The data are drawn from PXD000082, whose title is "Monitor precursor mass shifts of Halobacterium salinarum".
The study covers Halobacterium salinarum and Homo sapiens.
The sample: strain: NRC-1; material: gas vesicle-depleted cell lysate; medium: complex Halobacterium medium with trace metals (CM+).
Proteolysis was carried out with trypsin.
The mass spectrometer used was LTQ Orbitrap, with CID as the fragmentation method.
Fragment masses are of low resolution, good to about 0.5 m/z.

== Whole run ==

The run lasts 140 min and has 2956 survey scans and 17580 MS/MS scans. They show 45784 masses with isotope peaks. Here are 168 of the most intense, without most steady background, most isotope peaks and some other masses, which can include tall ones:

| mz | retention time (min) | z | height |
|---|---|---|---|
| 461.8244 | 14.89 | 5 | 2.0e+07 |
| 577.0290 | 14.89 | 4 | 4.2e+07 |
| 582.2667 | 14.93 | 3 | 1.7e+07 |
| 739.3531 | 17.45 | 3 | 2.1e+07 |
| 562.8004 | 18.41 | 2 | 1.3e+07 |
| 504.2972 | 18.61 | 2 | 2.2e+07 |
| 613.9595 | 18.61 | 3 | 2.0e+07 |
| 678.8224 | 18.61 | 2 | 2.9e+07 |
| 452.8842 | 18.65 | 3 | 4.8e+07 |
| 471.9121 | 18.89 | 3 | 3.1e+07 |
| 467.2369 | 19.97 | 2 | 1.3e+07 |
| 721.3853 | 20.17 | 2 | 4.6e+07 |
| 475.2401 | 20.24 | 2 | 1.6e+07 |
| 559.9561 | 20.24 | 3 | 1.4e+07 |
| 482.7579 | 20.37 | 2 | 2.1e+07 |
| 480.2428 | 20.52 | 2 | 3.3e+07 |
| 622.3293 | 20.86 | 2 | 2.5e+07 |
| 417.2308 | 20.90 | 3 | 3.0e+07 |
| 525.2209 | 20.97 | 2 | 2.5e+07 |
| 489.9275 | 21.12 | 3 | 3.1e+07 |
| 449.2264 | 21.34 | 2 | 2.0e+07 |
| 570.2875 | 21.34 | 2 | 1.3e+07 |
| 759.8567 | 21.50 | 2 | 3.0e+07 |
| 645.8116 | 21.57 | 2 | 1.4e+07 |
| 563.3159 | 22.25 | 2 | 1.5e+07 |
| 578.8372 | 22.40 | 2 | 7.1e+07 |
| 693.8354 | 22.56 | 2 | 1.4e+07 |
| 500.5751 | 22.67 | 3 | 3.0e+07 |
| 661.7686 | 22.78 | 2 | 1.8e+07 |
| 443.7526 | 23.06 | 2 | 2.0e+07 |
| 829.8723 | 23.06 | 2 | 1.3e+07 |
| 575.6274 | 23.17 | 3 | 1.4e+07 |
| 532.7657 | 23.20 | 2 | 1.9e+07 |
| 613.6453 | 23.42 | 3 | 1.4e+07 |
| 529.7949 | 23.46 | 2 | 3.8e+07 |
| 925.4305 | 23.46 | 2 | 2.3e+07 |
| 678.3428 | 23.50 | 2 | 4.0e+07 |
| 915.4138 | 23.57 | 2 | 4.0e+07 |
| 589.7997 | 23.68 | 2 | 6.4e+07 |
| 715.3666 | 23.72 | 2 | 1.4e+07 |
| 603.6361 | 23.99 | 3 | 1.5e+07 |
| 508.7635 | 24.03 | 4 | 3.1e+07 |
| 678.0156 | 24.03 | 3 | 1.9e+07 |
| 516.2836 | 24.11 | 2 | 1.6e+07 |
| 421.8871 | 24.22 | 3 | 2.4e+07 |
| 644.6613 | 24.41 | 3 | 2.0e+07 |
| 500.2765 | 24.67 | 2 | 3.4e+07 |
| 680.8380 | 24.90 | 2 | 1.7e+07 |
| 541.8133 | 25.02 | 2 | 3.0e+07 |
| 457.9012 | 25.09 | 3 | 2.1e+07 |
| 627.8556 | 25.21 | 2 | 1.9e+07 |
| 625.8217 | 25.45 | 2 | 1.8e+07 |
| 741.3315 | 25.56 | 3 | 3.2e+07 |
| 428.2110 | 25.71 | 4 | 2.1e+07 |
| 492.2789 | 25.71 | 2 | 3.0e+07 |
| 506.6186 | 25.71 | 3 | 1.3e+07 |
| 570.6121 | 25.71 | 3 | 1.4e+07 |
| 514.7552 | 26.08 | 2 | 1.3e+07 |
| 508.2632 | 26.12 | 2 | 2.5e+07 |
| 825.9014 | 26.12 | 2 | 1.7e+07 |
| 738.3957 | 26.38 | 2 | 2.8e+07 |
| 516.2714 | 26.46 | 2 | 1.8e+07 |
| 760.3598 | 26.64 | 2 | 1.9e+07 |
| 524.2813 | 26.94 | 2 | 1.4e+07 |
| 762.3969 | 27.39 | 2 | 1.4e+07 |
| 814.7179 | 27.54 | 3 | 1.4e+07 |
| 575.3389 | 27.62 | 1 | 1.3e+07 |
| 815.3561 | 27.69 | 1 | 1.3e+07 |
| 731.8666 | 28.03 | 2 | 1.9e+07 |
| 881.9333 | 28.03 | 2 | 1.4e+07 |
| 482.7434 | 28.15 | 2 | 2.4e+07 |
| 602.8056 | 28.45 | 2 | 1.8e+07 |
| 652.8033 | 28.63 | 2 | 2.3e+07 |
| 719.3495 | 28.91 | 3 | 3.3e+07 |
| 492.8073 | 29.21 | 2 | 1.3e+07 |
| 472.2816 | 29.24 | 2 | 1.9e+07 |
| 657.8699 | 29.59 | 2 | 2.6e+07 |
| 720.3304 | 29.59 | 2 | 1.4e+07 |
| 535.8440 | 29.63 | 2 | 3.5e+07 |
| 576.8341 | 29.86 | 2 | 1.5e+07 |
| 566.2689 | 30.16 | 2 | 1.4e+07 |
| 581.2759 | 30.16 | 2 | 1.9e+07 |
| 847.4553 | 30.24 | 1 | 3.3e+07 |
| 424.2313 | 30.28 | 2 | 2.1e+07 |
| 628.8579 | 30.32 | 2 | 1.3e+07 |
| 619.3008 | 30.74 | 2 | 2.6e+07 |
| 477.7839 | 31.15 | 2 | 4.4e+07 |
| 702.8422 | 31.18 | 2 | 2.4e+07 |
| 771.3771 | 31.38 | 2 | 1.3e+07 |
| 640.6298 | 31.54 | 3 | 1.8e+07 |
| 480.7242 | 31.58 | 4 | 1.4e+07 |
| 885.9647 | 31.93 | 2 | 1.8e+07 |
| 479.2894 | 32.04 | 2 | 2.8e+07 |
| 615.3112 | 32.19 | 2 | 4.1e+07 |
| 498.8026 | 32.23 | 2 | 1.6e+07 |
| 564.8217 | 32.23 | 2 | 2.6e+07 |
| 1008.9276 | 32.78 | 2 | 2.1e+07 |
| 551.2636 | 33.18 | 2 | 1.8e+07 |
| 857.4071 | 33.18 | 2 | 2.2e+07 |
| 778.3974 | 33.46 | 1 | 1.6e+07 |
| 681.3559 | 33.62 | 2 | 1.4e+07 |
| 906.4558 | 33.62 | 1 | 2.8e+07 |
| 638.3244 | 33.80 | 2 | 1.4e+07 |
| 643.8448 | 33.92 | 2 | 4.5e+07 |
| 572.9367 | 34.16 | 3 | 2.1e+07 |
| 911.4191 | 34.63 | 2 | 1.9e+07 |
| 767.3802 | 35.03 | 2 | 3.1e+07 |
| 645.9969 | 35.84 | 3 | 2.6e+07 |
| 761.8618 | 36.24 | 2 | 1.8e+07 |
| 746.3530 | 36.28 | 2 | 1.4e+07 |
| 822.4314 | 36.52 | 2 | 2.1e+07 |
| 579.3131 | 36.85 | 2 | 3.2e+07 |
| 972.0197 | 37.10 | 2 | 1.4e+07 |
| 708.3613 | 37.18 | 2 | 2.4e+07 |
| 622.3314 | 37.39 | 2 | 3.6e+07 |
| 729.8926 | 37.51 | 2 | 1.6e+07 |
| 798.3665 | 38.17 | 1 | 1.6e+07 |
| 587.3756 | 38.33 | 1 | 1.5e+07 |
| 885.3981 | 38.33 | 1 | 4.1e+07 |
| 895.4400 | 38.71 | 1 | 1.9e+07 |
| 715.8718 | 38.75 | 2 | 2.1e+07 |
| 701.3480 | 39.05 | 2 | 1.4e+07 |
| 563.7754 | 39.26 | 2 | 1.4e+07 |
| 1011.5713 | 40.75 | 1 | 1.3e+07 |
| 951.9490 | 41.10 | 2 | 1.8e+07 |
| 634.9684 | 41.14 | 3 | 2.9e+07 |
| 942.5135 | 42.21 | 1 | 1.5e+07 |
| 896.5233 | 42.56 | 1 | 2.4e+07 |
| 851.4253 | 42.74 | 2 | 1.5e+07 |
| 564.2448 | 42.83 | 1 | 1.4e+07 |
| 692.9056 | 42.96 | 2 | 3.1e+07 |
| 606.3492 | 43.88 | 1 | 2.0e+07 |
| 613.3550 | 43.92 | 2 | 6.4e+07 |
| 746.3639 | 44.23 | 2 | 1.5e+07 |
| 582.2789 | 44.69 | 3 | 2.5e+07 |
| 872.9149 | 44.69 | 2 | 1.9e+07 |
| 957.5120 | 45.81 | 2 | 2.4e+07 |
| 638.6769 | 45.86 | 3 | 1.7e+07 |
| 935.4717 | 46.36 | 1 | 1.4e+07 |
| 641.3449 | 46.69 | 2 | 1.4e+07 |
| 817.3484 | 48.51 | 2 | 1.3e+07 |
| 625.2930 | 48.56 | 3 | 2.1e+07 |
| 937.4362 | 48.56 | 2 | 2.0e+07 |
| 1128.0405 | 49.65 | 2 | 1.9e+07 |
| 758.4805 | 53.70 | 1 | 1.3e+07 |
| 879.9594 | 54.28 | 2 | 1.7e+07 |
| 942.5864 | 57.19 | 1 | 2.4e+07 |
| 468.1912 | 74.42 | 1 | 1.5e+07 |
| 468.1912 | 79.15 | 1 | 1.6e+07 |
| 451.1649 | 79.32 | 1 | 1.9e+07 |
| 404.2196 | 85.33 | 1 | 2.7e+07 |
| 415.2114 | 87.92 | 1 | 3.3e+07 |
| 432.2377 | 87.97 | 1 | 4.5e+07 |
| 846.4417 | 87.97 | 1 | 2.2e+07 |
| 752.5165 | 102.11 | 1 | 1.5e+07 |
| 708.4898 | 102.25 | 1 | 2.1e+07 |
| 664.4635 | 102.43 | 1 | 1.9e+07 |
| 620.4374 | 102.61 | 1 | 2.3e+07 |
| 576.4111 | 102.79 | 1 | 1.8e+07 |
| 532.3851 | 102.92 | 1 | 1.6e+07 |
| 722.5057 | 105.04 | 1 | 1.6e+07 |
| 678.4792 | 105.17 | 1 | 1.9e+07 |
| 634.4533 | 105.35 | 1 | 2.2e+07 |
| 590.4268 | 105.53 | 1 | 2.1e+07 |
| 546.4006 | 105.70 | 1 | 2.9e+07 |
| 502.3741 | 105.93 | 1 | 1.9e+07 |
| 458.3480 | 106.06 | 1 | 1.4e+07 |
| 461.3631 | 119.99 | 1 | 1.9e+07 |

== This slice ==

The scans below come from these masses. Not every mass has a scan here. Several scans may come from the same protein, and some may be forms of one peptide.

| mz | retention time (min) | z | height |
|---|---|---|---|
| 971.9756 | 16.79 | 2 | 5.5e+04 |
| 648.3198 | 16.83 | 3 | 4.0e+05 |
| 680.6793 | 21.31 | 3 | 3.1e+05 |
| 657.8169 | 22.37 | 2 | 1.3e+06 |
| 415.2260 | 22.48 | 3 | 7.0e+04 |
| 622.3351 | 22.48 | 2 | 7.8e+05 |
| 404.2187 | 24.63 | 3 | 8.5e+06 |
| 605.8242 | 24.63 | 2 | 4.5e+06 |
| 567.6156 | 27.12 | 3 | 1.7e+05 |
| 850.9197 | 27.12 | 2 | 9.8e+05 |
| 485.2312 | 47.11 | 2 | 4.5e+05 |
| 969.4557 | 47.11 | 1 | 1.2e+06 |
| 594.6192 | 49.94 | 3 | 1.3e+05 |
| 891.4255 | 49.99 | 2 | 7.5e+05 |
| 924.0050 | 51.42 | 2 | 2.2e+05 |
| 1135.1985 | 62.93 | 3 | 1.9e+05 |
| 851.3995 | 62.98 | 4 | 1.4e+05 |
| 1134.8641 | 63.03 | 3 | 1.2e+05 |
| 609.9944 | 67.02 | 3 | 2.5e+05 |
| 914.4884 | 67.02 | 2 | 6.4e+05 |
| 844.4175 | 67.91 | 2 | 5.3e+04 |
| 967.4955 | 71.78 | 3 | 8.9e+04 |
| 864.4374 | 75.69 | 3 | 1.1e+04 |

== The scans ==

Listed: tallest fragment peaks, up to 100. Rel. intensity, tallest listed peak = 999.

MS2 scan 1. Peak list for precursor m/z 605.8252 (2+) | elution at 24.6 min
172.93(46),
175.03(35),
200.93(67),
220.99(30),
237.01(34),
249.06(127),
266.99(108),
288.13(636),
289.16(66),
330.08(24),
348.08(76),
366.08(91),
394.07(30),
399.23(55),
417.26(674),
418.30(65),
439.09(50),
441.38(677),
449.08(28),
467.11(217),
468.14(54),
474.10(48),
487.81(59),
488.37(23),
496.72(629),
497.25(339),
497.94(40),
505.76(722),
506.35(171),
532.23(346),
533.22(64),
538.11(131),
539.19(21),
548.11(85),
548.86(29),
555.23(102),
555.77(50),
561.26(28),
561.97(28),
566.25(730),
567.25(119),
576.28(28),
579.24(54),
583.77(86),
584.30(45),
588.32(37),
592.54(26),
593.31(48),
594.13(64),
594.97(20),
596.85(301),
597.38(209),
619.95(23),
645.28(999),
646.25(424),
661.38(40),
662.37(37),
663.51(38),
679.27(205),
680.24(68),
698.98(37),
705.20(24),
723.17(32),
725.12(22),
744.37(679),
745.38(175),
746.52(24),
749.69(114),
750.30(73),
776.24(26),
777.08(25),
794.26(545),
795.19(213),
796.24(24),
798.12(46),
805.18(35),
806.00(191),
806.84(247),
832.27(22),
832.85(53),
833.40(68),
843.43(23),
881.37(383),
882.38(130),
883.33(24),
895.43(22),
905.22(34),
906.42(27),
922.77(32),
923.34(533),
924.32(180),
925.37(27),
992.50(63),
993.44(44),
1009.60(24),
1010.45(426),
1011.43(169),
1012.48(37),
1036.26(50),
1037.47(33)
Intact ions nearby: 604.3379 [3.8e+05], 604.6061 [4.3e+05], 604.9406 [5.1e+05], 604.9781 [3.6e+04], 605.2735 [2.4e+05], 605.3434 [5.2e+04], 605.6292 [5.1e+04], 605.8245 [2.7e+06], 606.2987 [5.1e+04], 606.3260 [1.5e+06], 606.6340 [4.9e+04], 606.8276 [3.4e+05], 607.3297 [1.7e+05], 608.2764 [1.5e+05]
Labelled peaks:
175.03 → y1
288.13 → y2
330.08 → b3
399.23 → y3-H2O
417.26 → y3
418.30 → y3 M+1
439.09 → a4
441.38 → y7++
449.08 → b4-H2O
467.11 → b4
468.14 → b4 M+1
505.76 → y8++
532.23 → y4
533.22 → y4 M+1
548.11 → b5-H2O
555.23 → y9++
566.25 → b5
567.25 → b5 M+1
596.85 → prec-H2O++
645.28 → y5
646.25 → y5 M+1
661.38 → b6-H2O
679.27 → b6
680.24 → b6 M+1
744.37 → y6
745.38 → y6 M+1
776.24 → b7-H2O
794.26 → b7
795.19 → b7 M+1
881.37 → y7
882.38 → y7 M+1
895.43 → a8
923.34 → b8
924.32 → b8 M+1
992.50 → y8-H2O
1010.45 → y8
1011.43 → y8 M+1
Putative peptide: TVEHVIDELR (99%)

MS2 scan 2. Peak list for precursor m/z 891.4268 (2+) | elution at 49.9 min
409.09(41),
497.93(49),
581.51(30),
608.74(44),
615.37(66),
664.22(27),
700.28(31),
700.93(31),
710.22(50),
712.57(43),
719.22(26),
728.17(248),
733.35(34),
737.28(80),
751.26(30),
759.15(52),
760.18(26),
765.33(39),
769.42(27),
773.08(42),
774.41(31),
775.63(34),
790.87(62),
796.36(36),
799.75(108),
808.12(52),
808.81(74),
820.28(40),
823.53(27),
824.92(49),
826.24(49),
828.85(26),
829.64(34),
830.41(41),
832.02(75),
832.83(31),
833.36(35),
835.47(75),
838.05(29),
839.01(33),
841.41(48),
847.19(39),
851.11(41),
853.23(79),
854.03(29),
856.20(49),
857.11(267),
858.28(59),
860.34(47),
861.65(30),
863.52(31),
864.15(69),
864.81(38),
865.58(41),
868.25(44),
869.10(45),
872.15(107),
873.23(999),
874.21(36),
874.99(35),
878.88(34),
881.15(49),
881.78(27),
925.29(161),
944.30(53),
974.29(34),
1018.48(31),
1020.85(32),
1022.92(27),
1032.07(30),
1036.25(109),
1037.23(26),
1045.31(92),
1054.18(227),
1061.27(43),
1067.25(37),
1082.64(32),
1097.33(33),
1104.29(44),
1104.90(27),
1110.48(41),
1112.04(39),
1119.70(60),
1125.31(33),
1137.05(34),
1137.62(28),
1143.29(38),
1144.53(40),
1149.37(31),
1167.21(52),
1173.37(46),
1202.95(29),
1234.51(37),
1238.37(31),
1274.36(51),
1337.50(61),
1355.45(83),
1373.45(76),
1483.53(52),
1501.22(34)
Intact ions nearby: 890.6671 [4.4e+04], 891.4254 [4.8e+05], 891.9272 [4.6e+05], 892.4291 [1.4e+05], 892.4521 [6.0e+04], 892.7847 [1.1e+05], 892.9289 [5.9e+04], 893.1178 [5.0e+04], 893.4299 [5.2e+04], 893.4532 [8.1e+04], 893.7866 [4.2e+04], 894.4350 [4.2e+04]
Labelled peaks:
409.09 → y3
700.28 → a7
710.22 → b7-H2O
728.17 → b7
737.28 → y7
820.28 → y8-H2O
857.11 → b8
858.28 → b8 M+1
925.29 → y9
944.30 → b9
1036.25 → y10-H2O
1045.31 → b10
1054.18 → y10
1149.37 → y11-H2O
1173.37 → b12
1238.37 → y12
1274.36 → b13
1355.45 → b14-H2O
1373.45 → b14
1483.53 → b15-H2O
Putative peptide: TDVLDAIESTGATVQDF (99%)

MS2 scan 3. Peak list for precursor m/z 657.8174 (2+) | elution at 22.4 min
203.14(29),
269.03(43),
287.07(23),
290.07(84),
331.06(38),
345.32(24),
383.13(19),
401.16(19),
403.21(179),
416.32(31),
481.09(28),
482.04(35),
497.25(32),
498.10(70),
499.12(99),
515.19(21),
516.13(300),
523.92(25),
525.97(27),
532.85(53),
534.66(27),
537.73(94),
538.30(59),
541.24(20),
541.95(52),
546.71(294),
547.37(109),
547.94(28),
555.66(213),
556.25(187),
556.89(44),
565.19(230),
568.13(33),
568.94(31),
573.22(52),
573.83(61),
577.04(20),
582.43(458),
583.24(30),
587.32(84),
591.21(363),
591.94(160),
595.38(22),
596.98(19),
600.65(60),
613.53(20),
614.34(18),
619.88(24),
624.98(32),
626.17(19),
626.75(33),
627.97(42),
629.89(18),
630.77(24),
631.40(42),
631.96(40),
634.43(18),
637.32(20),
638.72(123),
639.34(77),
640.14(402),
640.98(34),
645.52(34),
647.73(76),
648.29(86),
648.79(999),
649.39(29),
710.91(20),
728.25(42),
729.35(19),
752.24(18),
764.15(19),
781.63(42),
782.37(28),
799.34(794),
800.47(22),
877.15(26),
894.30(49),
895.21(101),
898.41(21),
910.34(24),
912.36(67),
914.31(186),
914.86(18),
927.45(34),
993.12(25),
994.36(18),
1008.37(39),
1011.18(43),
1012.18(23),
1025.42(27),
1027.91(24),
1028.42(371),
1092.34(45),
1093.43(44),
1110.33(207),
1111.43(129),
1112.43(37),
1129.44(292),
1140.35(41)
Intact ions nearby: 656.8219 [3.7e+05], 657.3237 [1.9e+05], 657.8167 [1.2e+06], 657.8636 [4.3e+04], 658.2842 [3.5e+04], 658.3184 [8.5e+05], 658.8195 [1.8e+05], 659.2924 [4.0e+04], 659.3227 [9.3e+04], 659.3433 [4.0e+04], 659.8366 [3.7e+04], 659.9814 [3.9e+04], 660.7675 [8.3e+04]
Labelled peaks:
269.03 → b3-H2O
287.07 → b3
290.07 → y2
383.13 → b4-H2O
403.21 → y3
498.10 → b5-H2O
499.12 → b5-NH3
516.13 → b5
556.25 → y10-H2O++
565.19 → y10++
587.32 → y5
591.94 → y11-H2O++
648.79 → prec-H2O++
728.25 → b7
729.35 → b7 M+1
799.34 → y7
800.47 → y7 M+1
894.30 → b9-H2O
895.21 → b9-NH3
912.36 → b9
914.31 → y8
1008.37 → b10-NH3
1025.42 → b10
1028.42 → y9
1129.44 → y10
1140.35 → b11
Putative peptide: NATNDPDALLDR (99%)

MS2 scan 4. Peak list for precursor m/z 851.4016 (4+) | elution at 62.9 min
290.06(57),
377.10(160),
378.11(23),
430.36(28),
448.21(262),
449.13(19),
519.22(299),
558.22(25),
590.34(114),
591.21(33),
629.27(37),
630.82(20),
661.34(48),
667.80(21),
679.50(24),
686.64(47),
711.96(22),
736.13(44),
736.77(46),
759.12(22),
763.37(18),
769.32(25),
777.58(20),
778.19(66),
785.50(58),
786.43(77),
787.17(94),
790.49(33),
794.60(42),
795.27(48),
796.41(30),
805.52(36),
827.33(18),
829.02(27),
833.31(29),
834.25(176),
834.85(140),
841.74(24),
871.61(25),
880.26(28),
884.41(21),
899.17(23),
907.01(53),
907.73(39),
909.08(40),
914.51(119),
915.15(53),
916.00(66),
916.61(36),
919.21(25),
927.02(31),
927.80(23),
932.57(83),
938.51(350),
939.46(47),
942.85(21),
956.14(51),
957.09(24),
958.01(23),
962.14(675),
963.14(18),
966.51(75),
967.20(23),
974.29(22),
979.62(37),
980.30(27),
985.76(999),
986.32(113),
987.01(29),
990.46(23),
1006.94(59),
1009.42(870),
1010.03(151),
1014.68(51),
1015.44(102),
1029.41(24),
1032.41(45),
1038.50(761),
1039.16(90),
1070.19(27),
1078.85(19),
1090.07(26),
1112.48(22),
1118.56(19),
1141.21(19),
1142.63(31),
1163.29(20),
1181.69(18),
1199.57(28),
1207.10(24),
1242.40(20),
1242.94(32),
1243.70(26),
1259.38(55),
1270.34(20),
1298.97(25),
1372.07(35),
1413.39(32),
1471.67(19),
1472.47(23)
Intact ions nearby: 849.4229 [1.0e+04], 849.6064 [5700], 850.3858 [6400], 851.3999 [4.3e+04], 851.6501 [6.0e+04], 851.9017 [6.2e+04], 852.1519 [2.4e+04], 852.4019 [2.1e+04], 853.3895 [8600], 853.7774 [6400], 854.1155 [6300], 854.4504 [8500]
Labelled peaks:
290.06 → y2
377.10 → y3
378.11 → y3 M+1
448.21 → y4
449.13 → y4 M+1
519.22 → y5
558.22 → b5
590.34 → y6
591.21 → y6 M+1
629.27 → b6
661.34 → y7
787.17 → b15++
834.25 → b16-H2O++
916.00 → y17++
966.51 → y18++
990.46 → y10
1015.44 → b19++
1471.67 → b14
Putative peptide: ANDEQASTVEDVIVTIEDVQQQAEEAAAASDR (99%)

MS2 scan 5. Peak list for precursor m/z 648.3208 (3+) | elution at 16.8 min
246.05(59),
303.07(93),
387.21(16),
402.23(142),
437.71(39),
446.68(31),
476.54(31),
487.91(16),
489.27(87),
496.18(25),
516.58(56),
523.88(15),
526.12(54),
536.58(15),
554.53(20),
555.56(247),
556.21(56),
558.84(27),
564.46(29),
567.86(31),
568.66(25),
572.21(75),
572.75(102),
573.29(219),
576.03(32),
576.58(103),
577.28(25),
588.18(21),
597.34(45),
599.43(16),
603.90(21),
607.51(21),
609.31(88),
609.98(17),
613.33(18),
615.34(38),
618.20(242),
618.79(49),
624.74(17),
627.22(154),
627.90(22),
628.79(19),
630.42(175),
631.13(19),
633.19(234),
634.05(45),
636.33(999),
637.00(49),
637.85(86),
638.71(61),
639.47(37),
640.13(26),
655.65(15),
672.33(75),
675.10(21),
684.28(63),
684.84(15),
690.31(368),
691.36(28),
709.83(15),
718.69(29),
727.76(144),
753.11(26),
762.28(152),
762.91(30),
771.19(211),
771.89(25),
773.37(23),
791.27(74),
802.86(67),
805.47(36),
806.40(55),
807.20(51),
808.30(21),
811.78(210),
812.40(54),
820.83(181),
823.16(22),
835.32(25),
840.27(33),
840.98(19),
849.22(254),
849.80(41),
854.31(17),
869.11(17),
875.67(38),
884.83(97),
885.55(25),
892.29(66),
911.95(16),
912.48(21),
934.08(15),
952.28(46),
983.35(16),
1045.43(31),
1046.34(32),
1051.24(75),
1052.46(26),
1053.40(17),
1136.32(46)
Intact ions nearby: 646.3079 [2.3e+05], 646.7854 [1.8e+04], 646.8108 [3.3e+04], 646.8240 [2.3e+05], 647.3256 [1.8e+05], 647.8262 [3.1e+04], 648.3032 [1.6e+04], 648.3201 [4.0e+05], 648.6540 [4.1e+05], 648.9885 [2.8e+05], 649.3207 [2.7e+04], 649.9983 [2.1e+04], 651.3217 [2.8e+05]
Labelled peaks:
246.05 → y2
303.07 → y3
402.23 → y4
446.68 → y10++
489.27 → y5
496.18 → y11++
576.58 → b11++ or y6
618.20 → b12-H2O++
627.22 → b12++
633.19 → y7
634.05 → y7 M+1
672.33 → y8-H2O
690.31 → y8
691.36 → y8 M+1
727.76 → b15++
762.28 → b16-H2O++
771.19 → b16++
773.37 → y9-H2O
791.27 → y9
811.78 → b17-H2O++
820.83 → b17++
835.32 → b8-H2O
849.22 → b18++
884.83 → b19++
892.29 → y10
952.28 → b9
Putative peptide: EAVDSHDVVVTTGGSSVGAR (99%)

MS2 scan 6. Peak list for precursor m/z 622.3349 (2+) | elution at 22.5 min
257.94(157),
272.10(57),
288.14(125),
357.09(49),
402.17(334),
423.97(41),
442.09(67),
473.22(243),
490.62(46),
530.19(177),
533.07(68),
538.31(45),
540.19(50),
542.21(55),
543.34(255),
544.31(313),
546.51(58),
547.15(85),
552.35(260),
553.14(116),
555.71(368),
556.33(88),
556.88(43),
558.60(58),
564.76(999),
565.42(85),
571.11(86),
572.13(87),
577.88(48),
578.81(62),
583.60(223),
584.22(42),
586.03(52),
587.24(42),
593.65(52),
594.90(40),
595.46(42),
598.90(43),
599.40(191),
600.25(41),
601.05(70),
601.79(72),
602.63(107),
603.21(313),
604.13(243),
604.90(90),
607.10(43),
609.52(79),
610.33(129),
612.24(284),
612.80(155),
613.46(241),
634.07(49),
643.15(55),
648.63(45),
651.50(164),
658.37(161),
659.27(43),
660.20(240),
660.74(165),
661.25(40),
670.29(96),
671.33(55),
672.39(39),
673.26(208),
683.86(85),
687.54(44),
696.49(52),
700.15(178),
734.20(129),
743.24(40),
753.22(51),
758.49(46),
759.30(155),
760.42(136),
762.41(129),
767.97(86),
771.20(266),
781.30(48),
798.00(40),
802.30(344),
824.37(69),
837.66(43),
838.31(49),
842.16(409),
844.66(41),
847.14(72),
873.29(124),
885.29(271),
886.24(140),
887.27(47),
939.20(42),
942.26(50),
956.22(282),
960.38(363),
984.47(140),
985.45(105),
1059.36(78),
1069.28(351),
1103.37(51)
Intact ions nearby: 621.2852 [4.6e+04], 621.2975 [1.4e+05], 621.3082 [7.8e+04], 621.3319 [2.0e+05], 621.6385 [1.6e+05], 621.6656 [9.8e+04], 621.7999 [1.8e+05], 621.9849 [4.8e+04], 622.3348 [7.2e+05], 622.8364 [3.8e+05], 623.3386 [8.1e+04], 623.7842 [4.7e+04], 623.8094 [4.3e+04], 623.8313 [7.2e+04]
Labelled peaks:
288.14 → y2
402.17 → y3
442.09 → b5
473.22 → y4
530.19 → y10++
544.31 → y5
571.11 → b6
673.26 → y6
700.15 → b7
753.22 → b8-H2O
771.20 → b8
802.30 → y7
824.37 → b9-H2O
842.16 → b9
873.29 → y8
956.22 → b10
960.38 → y9
1059.36 → y10
1069.28 → b11
Putative peptide: ALVSAEEAANIR (99%)

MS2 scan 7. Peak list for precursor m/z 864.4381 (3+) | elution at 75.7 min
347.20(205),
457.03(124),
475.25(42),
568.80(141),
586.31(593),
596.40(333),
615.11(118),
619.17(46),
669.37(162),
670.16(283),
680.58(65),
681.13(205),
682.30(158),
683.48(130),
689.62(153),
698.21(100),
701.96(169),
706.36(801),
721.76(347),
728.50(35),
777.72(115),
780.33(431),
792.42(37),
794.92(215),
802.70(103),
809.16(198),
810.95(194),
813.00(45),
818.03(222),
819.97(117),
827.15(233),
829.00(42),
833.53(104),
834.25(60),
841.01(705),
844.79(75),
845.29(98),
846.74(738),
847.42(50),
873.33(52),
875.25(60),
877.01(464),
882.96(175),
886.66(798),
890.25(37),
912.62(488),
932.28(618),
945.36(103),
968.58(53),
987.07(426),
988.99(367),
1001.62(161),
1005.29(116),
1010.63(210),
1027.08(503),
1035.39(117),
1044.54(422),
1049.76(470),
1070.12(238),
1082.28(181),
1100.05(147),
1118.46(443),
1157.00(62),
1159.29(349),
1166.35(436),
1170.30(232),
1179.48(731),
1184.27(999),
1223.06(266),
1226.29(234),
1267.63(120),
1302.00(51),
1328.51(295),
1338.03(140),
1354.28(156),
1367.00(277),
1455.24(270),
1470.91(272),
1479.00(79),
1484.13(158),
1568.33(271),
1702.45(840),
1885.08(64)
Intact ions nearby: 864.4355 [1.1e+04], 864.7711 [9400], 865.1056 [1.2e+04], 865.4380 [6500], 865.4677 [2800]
Labelled peaks:
347.20 → y3
457.03 → y4-H2O
475.25 → y4
615.11 → b6
619.17 → y6
706.36 → y7
809.16 → b8-H2O
827.15 → b8
873.33 → y9-NH3
882.96 → y17++
886.66 → b17++
890.25 → y9
932.28 → y18++
987.07 → b19++
988.99 → y19++
1005.29 → y10
1118.46 → y11
1166.35 → b11-H2O
1179.48 → b23++
1184.27 → b11
1223.06 → b24++
Putative peptide: ADAVEELVDELSTTIDALSSGQLSK (90%)

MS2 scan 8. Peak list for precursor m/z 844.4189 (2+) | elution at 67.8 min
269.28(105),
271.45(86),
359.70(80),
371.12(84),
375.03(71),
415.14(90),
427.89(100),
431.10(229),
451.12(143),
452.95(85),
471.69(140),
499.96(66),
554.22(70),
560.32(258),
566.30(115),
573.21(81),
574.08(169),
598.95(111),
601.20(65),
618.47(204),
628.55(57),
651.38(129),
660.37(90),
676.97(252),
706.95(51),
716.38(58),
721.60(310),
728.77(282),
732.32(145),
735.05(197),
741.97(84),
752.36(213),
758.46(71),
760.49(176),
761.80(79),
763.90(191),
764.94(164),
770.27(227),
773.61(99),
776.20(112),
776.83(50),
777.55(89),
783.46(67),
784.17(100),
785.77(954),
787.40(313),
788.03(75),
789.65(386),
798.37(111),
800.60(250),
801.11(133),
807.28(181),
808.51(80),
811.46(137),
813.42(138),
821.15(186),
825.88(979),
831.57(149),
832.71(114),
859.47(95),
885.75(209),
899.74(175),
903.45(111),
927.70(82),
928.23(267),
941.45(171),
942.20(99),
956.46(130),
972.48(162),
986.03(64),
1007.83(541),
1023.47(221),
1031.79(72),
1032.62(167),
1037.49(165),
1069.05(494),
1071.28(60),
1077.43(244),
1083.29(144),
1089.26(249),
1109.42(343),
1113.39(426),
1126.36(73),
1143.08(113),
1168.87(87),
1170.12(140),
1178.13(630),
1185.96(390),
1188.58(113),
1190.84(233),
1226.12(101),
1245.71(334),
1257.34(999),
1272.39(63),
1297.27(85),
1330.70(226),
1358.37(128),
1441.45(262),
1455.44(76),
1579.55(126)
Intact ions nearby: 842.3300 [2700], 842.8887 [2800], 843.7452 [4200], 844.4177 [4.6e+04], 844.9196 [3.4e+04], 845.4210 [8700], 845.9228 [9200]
Labelled peaks:
431.10 → y4
499.96 → b5
598.95 → b6
928.23 → b9
1071.28 → y10-H2O
1089.26 → y10
1257.34 → b12
1441.45 → b14
1455.44 → y14-H2O
Putative peptide: DVADVVTEVEAELAEV (35%)

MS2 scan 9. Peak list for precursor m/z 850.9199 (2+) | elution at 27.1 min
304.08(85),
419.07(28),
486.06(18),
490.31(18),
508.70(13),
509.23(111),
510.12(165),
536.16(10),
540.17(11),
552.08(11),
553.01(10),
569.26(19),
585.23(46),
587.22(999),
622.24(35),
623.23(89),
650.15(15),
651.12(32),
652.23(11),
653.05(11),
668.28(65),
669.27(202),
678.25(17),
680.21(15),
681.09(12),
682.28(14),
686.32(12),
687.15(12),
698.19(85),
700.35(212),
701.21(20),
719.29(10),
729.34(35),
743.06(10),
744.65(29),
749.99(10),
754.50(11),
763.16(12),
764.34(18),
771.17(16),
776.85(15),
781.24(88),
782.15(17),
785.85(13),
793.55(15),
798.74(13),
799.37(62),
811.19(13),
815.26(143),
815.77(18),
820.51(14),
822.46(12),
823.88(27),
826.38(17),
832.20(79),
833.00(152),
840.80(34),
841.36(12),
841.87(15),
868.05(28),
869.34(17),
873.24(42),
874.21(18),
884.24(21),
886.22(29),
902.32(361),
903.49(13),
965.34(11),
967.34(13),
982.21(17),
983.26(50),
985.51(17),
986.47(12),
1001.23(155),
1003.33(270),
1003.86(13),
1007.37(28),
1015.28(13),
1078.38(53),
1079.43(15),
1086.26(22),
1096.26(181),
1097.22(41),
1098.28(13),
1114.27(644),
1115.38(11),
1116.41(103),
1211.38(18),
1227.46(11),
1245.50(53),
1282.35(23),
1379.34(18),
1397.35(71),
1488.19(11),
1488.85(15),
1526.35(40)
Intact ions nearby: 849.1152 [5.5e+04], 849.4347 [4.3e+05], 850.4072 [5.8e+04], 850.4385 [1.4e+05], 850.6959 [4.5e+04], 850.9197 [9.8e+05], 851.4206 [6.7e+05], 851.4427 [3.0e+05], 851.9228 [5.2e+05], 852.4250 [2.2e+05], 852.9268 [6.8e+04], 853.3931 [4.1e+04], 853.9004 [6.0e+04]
Labelled peaks:
304.08 → y2
419.07 → y3
585.23 → b5
587.22 → y5
623.23 → y11++
698.19 → b6
700.35 → y6
701.21 → y6 M+1
744.65 → y13++
781.24 → b7-H2O
782.15 → b7-H2O M+1
799.37 → b7
815.26 → y7
884.24 → y8-H2O
886.22 → b8
902.32 → y8
903.49 → y8 M+1
983.26 → b9-H2O
1001.23 → b9
1003.33 → y9
1114.27 → b10
1115.38 → b10 M+1
1116.41 → y10
1245.50 → y11
Putative peptide: VLDQELTSDLPADER (99%)

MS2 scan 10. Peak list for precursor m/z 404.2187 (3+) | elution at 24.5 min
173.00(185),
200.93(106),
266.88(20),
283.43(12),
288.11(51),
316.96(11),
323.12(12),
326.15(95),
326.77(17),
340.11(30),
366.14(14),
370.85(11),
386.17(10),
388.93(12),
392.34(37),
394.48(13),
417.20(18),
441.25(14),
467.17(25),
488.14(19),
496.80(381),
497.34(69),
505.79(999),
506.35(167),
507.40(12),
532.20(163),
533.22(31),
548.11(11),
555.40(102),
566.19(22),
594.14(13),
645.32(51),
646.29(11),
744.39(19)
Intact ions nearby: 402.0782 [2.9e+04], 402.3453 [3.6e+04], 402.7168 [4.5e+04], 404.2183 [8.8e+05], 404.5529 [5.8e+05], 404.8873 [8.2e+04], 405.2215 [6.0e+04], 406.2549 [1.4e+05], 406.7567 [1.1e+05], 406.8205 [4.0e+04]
The same neutral mass as scan 1, at another charge and at about the same time. The peaks in common include that scan's b4, b5, y2, y4, y5, y6, y8++ and y9++.
Labelled peaks:
173.00 → a2
200.93 → b2
288.11 → y2
340.11 → b6++
467.17 → b4
496.80 → y8-H2O++
505.79 → y8++
532.20 → y4
533.22 → y4 M+1
555.40 → y9++
566.19 → b5
645.32 → y5
646.29 → y5 M+1
744.39 → y6
Putative peptide: TVEHVIDELR (99%)

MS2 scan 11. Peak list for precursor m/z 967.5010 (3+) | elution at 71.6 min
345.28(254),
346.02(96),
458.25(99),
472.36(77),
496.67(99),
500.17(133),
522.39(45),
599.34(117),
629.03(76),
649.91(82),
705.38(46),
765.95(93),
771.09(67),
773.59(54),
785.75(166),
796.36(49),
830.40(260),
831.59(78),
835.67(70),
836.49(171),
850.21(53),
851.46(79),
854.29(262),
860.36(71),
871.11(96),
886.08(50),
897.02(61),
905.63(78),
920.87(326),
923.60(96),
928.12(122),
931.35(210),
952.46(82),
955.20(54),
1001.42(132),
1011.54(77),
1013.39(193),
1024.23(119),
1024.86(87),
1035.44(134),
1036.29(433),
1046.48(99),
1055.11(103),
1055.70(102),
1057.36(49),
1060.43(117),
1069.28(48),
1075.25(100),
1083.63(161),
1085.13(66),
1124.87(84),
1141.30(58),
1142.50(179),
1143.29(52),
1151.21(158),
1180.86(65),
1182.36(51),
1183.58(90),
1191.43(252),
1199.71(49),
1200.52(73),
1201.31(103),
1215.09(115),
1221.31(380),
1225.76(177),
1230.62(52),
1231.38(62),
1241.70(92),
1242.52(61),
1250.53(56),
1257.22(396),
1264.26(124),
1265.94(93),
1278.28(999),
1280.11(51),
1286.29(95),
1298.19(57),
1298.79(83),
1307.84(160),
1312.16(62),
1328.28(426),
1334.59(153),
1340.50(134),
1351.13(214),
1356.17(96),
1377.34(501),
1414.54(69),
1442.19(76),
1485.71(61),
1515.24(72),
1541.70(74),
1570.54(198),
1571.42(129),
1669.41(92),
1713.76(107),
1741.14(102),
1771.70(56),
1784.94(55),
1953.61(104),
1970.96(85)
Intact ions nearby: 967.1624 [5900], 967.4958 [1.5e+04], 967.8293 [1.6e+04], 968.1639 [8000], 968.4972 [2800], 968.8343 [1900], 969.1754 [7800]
Labelled peaks:
345.28 → y3
458.25 → y4
500.17 → b5
599.34 → b6
785.75 → b15++
830.40 → y8
831.59 → y8 M+1
871.11 → b17++
920.87 → b18++
931.35 → y9
1035.44 → b20++
1036.29 → y20++
1055.11 → b21-H2O++
1057.36 → b10
1060.43 → y10
1151.21 → y22++
1200.52 → y23++
1221.31 → b24++
1230.62 → y12
1257.22 → b12
1278.28 → b25++
1307.84 → y25++
1377.34 → b27++
1570.54 → b15
1571.42 → b15 M+1
1771.70 → y17
Putative peptide: DVADVVTEVEAELAEVAVETGEEGIVVK via the M+1 peak (90%)

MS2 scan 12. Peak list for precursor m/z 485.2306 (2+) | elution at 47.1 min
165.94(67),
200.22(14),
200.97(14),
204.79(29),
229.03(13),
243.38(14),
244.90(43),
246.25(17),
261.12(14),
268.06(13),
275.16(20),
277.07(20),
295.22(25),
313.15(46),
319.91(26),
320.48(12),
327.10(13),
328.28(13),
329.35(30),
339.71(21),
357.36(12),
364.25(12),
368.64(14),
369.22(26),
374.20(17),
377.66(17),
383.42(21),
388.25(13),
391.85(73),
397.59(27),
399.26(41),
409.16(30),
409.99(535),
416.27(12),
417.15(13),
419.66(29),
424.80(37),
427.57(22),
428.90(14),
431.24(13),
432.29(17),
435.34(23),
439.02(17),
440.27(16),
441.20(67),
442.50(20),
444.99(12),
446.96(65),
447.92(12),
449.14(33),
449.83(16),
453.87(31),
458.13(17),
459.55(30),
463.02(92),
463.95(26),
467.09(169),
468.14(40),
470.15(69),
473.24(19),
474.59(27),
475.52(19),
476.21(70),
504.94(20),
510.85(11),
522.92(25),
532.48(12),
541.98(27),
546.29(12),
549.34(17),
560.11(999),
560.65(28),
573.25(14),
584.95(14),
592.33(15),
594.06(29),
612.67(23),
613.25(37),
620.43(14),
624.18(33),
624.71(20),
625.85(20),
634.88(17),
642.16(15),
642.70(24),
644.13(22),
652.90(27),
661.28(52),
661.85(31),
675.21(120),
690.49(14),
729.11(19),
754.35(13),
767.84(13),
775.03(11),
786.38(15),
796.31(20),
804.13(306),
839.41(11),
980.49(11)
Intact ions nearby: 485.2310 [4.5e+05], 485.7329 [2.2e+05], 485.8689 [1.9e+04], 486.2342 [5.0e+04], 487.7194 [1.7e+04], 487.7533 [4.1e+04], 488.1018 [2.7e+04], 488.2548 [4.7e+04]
Labelled peaks:
165.94 → y1
409.99 → y3
560.11 → b5
594.06 → y5
675.21 → b6
804.13 → b7
Putative peptide: FLDALDEF (98%)

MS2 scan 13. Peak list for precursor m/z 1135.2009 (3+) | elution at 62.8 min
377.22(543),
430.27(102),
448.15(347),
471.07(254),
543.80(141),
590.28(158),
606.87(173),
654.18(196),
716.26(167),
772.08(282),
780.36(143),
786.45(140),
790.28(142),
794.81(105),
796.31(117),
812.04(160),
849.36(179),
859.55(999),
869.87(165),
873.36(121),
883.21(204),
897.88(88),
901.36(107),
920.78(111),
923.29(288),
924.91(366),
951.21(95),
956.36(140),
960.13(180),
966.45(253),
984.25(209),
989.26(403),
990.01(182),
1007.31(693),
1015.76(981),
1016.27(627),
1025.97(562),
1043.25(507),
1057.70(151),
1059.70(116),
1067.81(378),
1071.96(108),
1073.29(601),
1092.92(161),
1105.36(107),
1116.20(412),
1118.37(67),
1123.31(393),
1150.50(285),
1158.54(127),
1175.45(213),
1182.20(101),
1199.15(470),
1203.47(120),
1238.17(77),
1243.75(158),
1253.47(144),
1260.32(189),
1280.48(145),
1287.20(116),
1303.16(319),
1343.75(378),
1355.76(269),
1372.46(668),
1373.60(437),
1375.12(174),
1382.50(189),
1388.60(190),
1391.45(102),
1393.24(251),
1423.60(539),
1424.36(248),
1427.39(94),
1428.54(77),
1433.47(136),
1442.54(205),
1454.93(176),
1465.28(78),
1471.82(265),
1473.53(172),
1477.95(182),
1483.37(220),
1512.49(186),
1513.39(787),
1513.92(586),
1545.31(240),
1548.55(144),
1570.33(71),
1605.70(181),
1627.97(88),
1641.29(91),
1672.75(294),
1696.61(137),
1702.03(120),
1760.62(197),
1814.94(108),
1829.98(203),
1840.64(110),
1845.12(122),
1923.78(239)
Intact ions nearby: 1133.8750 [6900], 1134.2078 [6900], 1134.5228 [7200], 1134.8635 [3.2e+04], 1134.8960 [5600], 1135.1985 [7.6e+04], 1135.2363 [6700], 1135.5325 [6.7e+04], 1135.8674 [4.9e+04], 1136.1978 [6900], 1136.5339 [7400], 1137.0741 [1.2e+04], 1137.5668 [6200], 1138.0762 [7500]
Labelled peaks:
377.22 → y3
430.27 → b4 or y4-H2O
448.15 → y4
590.28 → y6
716.26 → b7
790.28 → y8
794.81 → y15++
859.55 → y16++
901.36 → y9-H2O
966.45 → y18++
1015.76 → y19++
1118.37 → y11
1372.46 → b13
1373.60 → b13 M+1
1423.60 → y27++
1442.54 → b27++
1471.82 → b14
1473.53 → y14
1513.39 → b29++
1605.70 → b31-H2O++
1814.94 → b17
Putative peptide: ANDEQASTVEDVIVTIEDVQQQAEEAAAASDR via the M+1 peak (99%)

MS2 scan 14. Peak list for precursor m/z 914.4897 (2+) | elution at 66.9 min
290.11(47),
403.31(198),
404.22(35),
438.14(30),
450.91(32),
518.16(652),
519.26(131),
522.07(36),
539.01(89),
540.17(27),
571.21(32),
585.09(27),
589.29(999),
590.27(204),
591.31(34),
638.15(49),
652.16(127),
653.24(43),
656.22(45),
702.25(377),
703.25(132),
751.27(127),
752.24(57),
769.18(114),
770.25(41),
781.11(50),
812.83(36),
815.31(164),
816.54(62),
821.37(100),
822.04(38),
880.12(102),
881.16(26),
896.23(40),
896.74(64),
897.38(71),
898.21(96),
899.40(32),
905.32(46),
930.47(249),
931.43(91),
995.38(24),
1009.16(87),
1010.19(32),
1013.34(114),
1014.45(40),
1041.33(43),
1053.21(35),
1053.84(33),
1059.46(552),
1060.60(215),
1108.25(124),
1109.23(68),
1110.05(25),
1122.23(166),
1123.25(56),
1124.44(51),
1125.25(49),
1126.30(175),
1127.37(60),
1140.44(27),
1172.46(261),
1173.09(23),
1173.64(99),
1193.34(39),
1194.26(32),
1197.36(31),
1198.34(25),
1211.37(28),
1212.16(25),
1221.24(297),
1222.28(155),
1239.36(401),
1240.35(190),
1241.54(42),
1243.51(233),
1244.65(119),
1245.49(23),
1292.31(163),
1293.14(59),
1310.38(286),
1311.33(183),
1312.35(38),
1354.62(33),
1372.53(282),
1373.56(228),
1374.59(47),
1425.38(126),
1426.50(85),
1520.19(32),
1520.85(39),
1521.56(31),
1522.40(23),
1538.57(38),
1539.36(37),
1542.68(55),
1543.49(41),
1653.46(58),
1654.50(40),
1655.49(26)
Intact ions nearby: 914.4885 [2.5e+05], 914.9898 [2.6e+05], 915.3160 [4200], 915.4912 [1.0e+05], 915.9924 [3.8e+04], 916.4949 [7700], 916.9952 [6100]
Labelled peaks:
290.11 → y2
403.31 → y3
404.22 → y3 M+1
438.14 → b5-H2O
518.16 → y4
519.26 → y4 M+1
571.21 → y5-H2O
585.09 → b6
589.29 → y5
590.27 → y5 M+1
638.15 → b7-H2O
656.22 → b7
702.25 → y6
703.25 → y6 M+1
751.27 → b8-H2O
752.24 → b8-H2O M+1
769.18 → b8
770.25 → b8 M+1
815.31 → y7
821.37 → y15++
898.21 → b9
899.40 → b9 M+1
930.47 → y8
931.43 → y8 M+1
995.38 → b10-H2O
1013.34 → b10
1014.45 → b10 M+1
1041.33 → y9-H2O
1059.46 → y9
1060.60 → y9 M+1
1126.30 → b11
1127.37 → b11 M+1
1172.46 → y10
1239.36 → b12
1240.35 → b12 M+1
1243.51 → y11
1244.65 → y11 M+1
1310.38 → b13
1311.33 → b13 M+1
1354.62 → y12-H2O
1372.53 → y12
1373.56 → y12 M+1
1425.38 → b14
1426.50 → b14 M+1
1538.57 → b15
1542.68 → y14
1543.49 → y14 M+1
Putative peptide: VSVGIEAIEDLIADLDR (99%)

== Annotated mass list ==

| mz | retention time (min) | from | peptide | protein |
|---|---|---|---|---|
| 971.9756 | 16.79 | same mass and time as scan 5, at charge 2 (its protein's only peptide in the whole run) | EAVDSHDVVVTTGGSSVGAR | moeA1 (rests on one peptide) |
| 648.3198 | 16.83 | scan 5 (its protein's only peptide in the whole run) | EAVDSHDVVVTTGGSSVGAR | moeA1 (rests on one peptide) |
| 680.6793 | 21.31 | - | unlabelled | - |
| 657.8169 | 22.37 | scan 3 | NATNDPDALLDR | nosF1 |
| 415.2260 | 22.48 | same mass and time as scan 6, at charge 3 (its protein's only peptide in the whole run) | ALVSAEEAANIR | Ribbon-helix-helix protein CopG domain-containing protein (A0A510NA87) (rests on one peptide) |
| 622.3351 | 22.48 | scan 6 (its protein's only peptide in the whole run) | ALVSAEEAANIR | Ribbon-helix-helix protein CopG domain-containing protein (A0A510NA87) (rests on one peptide) |
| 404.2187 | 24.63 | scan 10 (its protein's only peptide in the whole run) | TVEHVIDELR | sepF (rests on one peptide) |
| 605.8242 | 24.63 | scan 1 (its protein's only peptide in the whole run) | TVEHVIDELR | sepF (rests on one peptide) |
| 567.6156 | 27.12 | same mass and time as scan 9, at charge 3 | VLDQELTSDLPADER | infB |
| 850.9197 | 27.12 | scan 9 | VLDQELTSDLPADER | infB |
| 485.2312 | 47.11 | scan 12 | FLDALDEF | cgs |
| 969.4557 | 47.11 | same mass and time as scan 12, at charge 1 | FLDALDEF | cgs |
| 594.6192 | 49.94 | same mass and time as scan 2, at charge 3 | TDVLDAIESTGATVQDF | nosF1 |
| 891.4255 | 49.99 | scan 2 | TDVLDAIESTGATVQDF | nosF1 |
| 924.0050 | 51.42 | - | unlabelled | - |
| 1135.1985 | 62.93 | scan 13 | ANDEQASTVEDVIVTIEDVQQQAEEAAAASDR via the M+1 peak | htr15 |
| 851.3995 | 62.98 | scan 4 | ANDEQASTVEDVIVTIEDVQQQAEEAAAASDR | htr15 |
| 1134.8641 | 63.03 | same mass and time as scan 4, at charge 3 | ANDEQASTVEDVIVTIEDVQQQAEEAAAASDR | htr15 |
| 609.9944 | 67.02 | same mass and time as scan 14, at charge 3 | VSVGIEAIEDLIADLDR | cgs |
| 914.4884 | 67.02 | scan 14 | VSVGIEAIEDLIADLDR | cgs |
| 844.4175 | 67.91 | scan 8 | DVADVVTEVEAELAEV (only a guess) | infB, if the peptide is right |
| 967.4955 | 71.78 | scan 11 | DVADVVTEVEAELAEVAVETGEEGIVVK via the M+1 peak | infB |
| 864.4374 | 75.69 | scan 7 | ADAVEELVDELSTTIDALSSGQLSK | htr15 |

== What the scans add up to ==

- Scans 2 and 3: 2 peptides of ABC-type transport system ATP-binding protein (nosF1, Q9HMU8). These scans cover residues 105-116 and 267-283 of its 304 residues.
- Scans 4, 7 and 13: 2 peptides of Htr15 transducer (htr15, Q9HQX8). These scans cover residues 299-323 and 578-609 of its 636 residues.
- Scans 9 and 11: 2 peptides of Probable translation initiation factor IF-2 (infB, Q9HNQ2). These scans cover residues 338-365 and 567-581 of its 600 residues. Scan 8 may belong here too.
- Scans 12 and 14: 2 peptides of Cystathionine gamma-synthase (cgs, Q9HR98). These scans cover residues 329-336 and 377-393 of its 405 residues.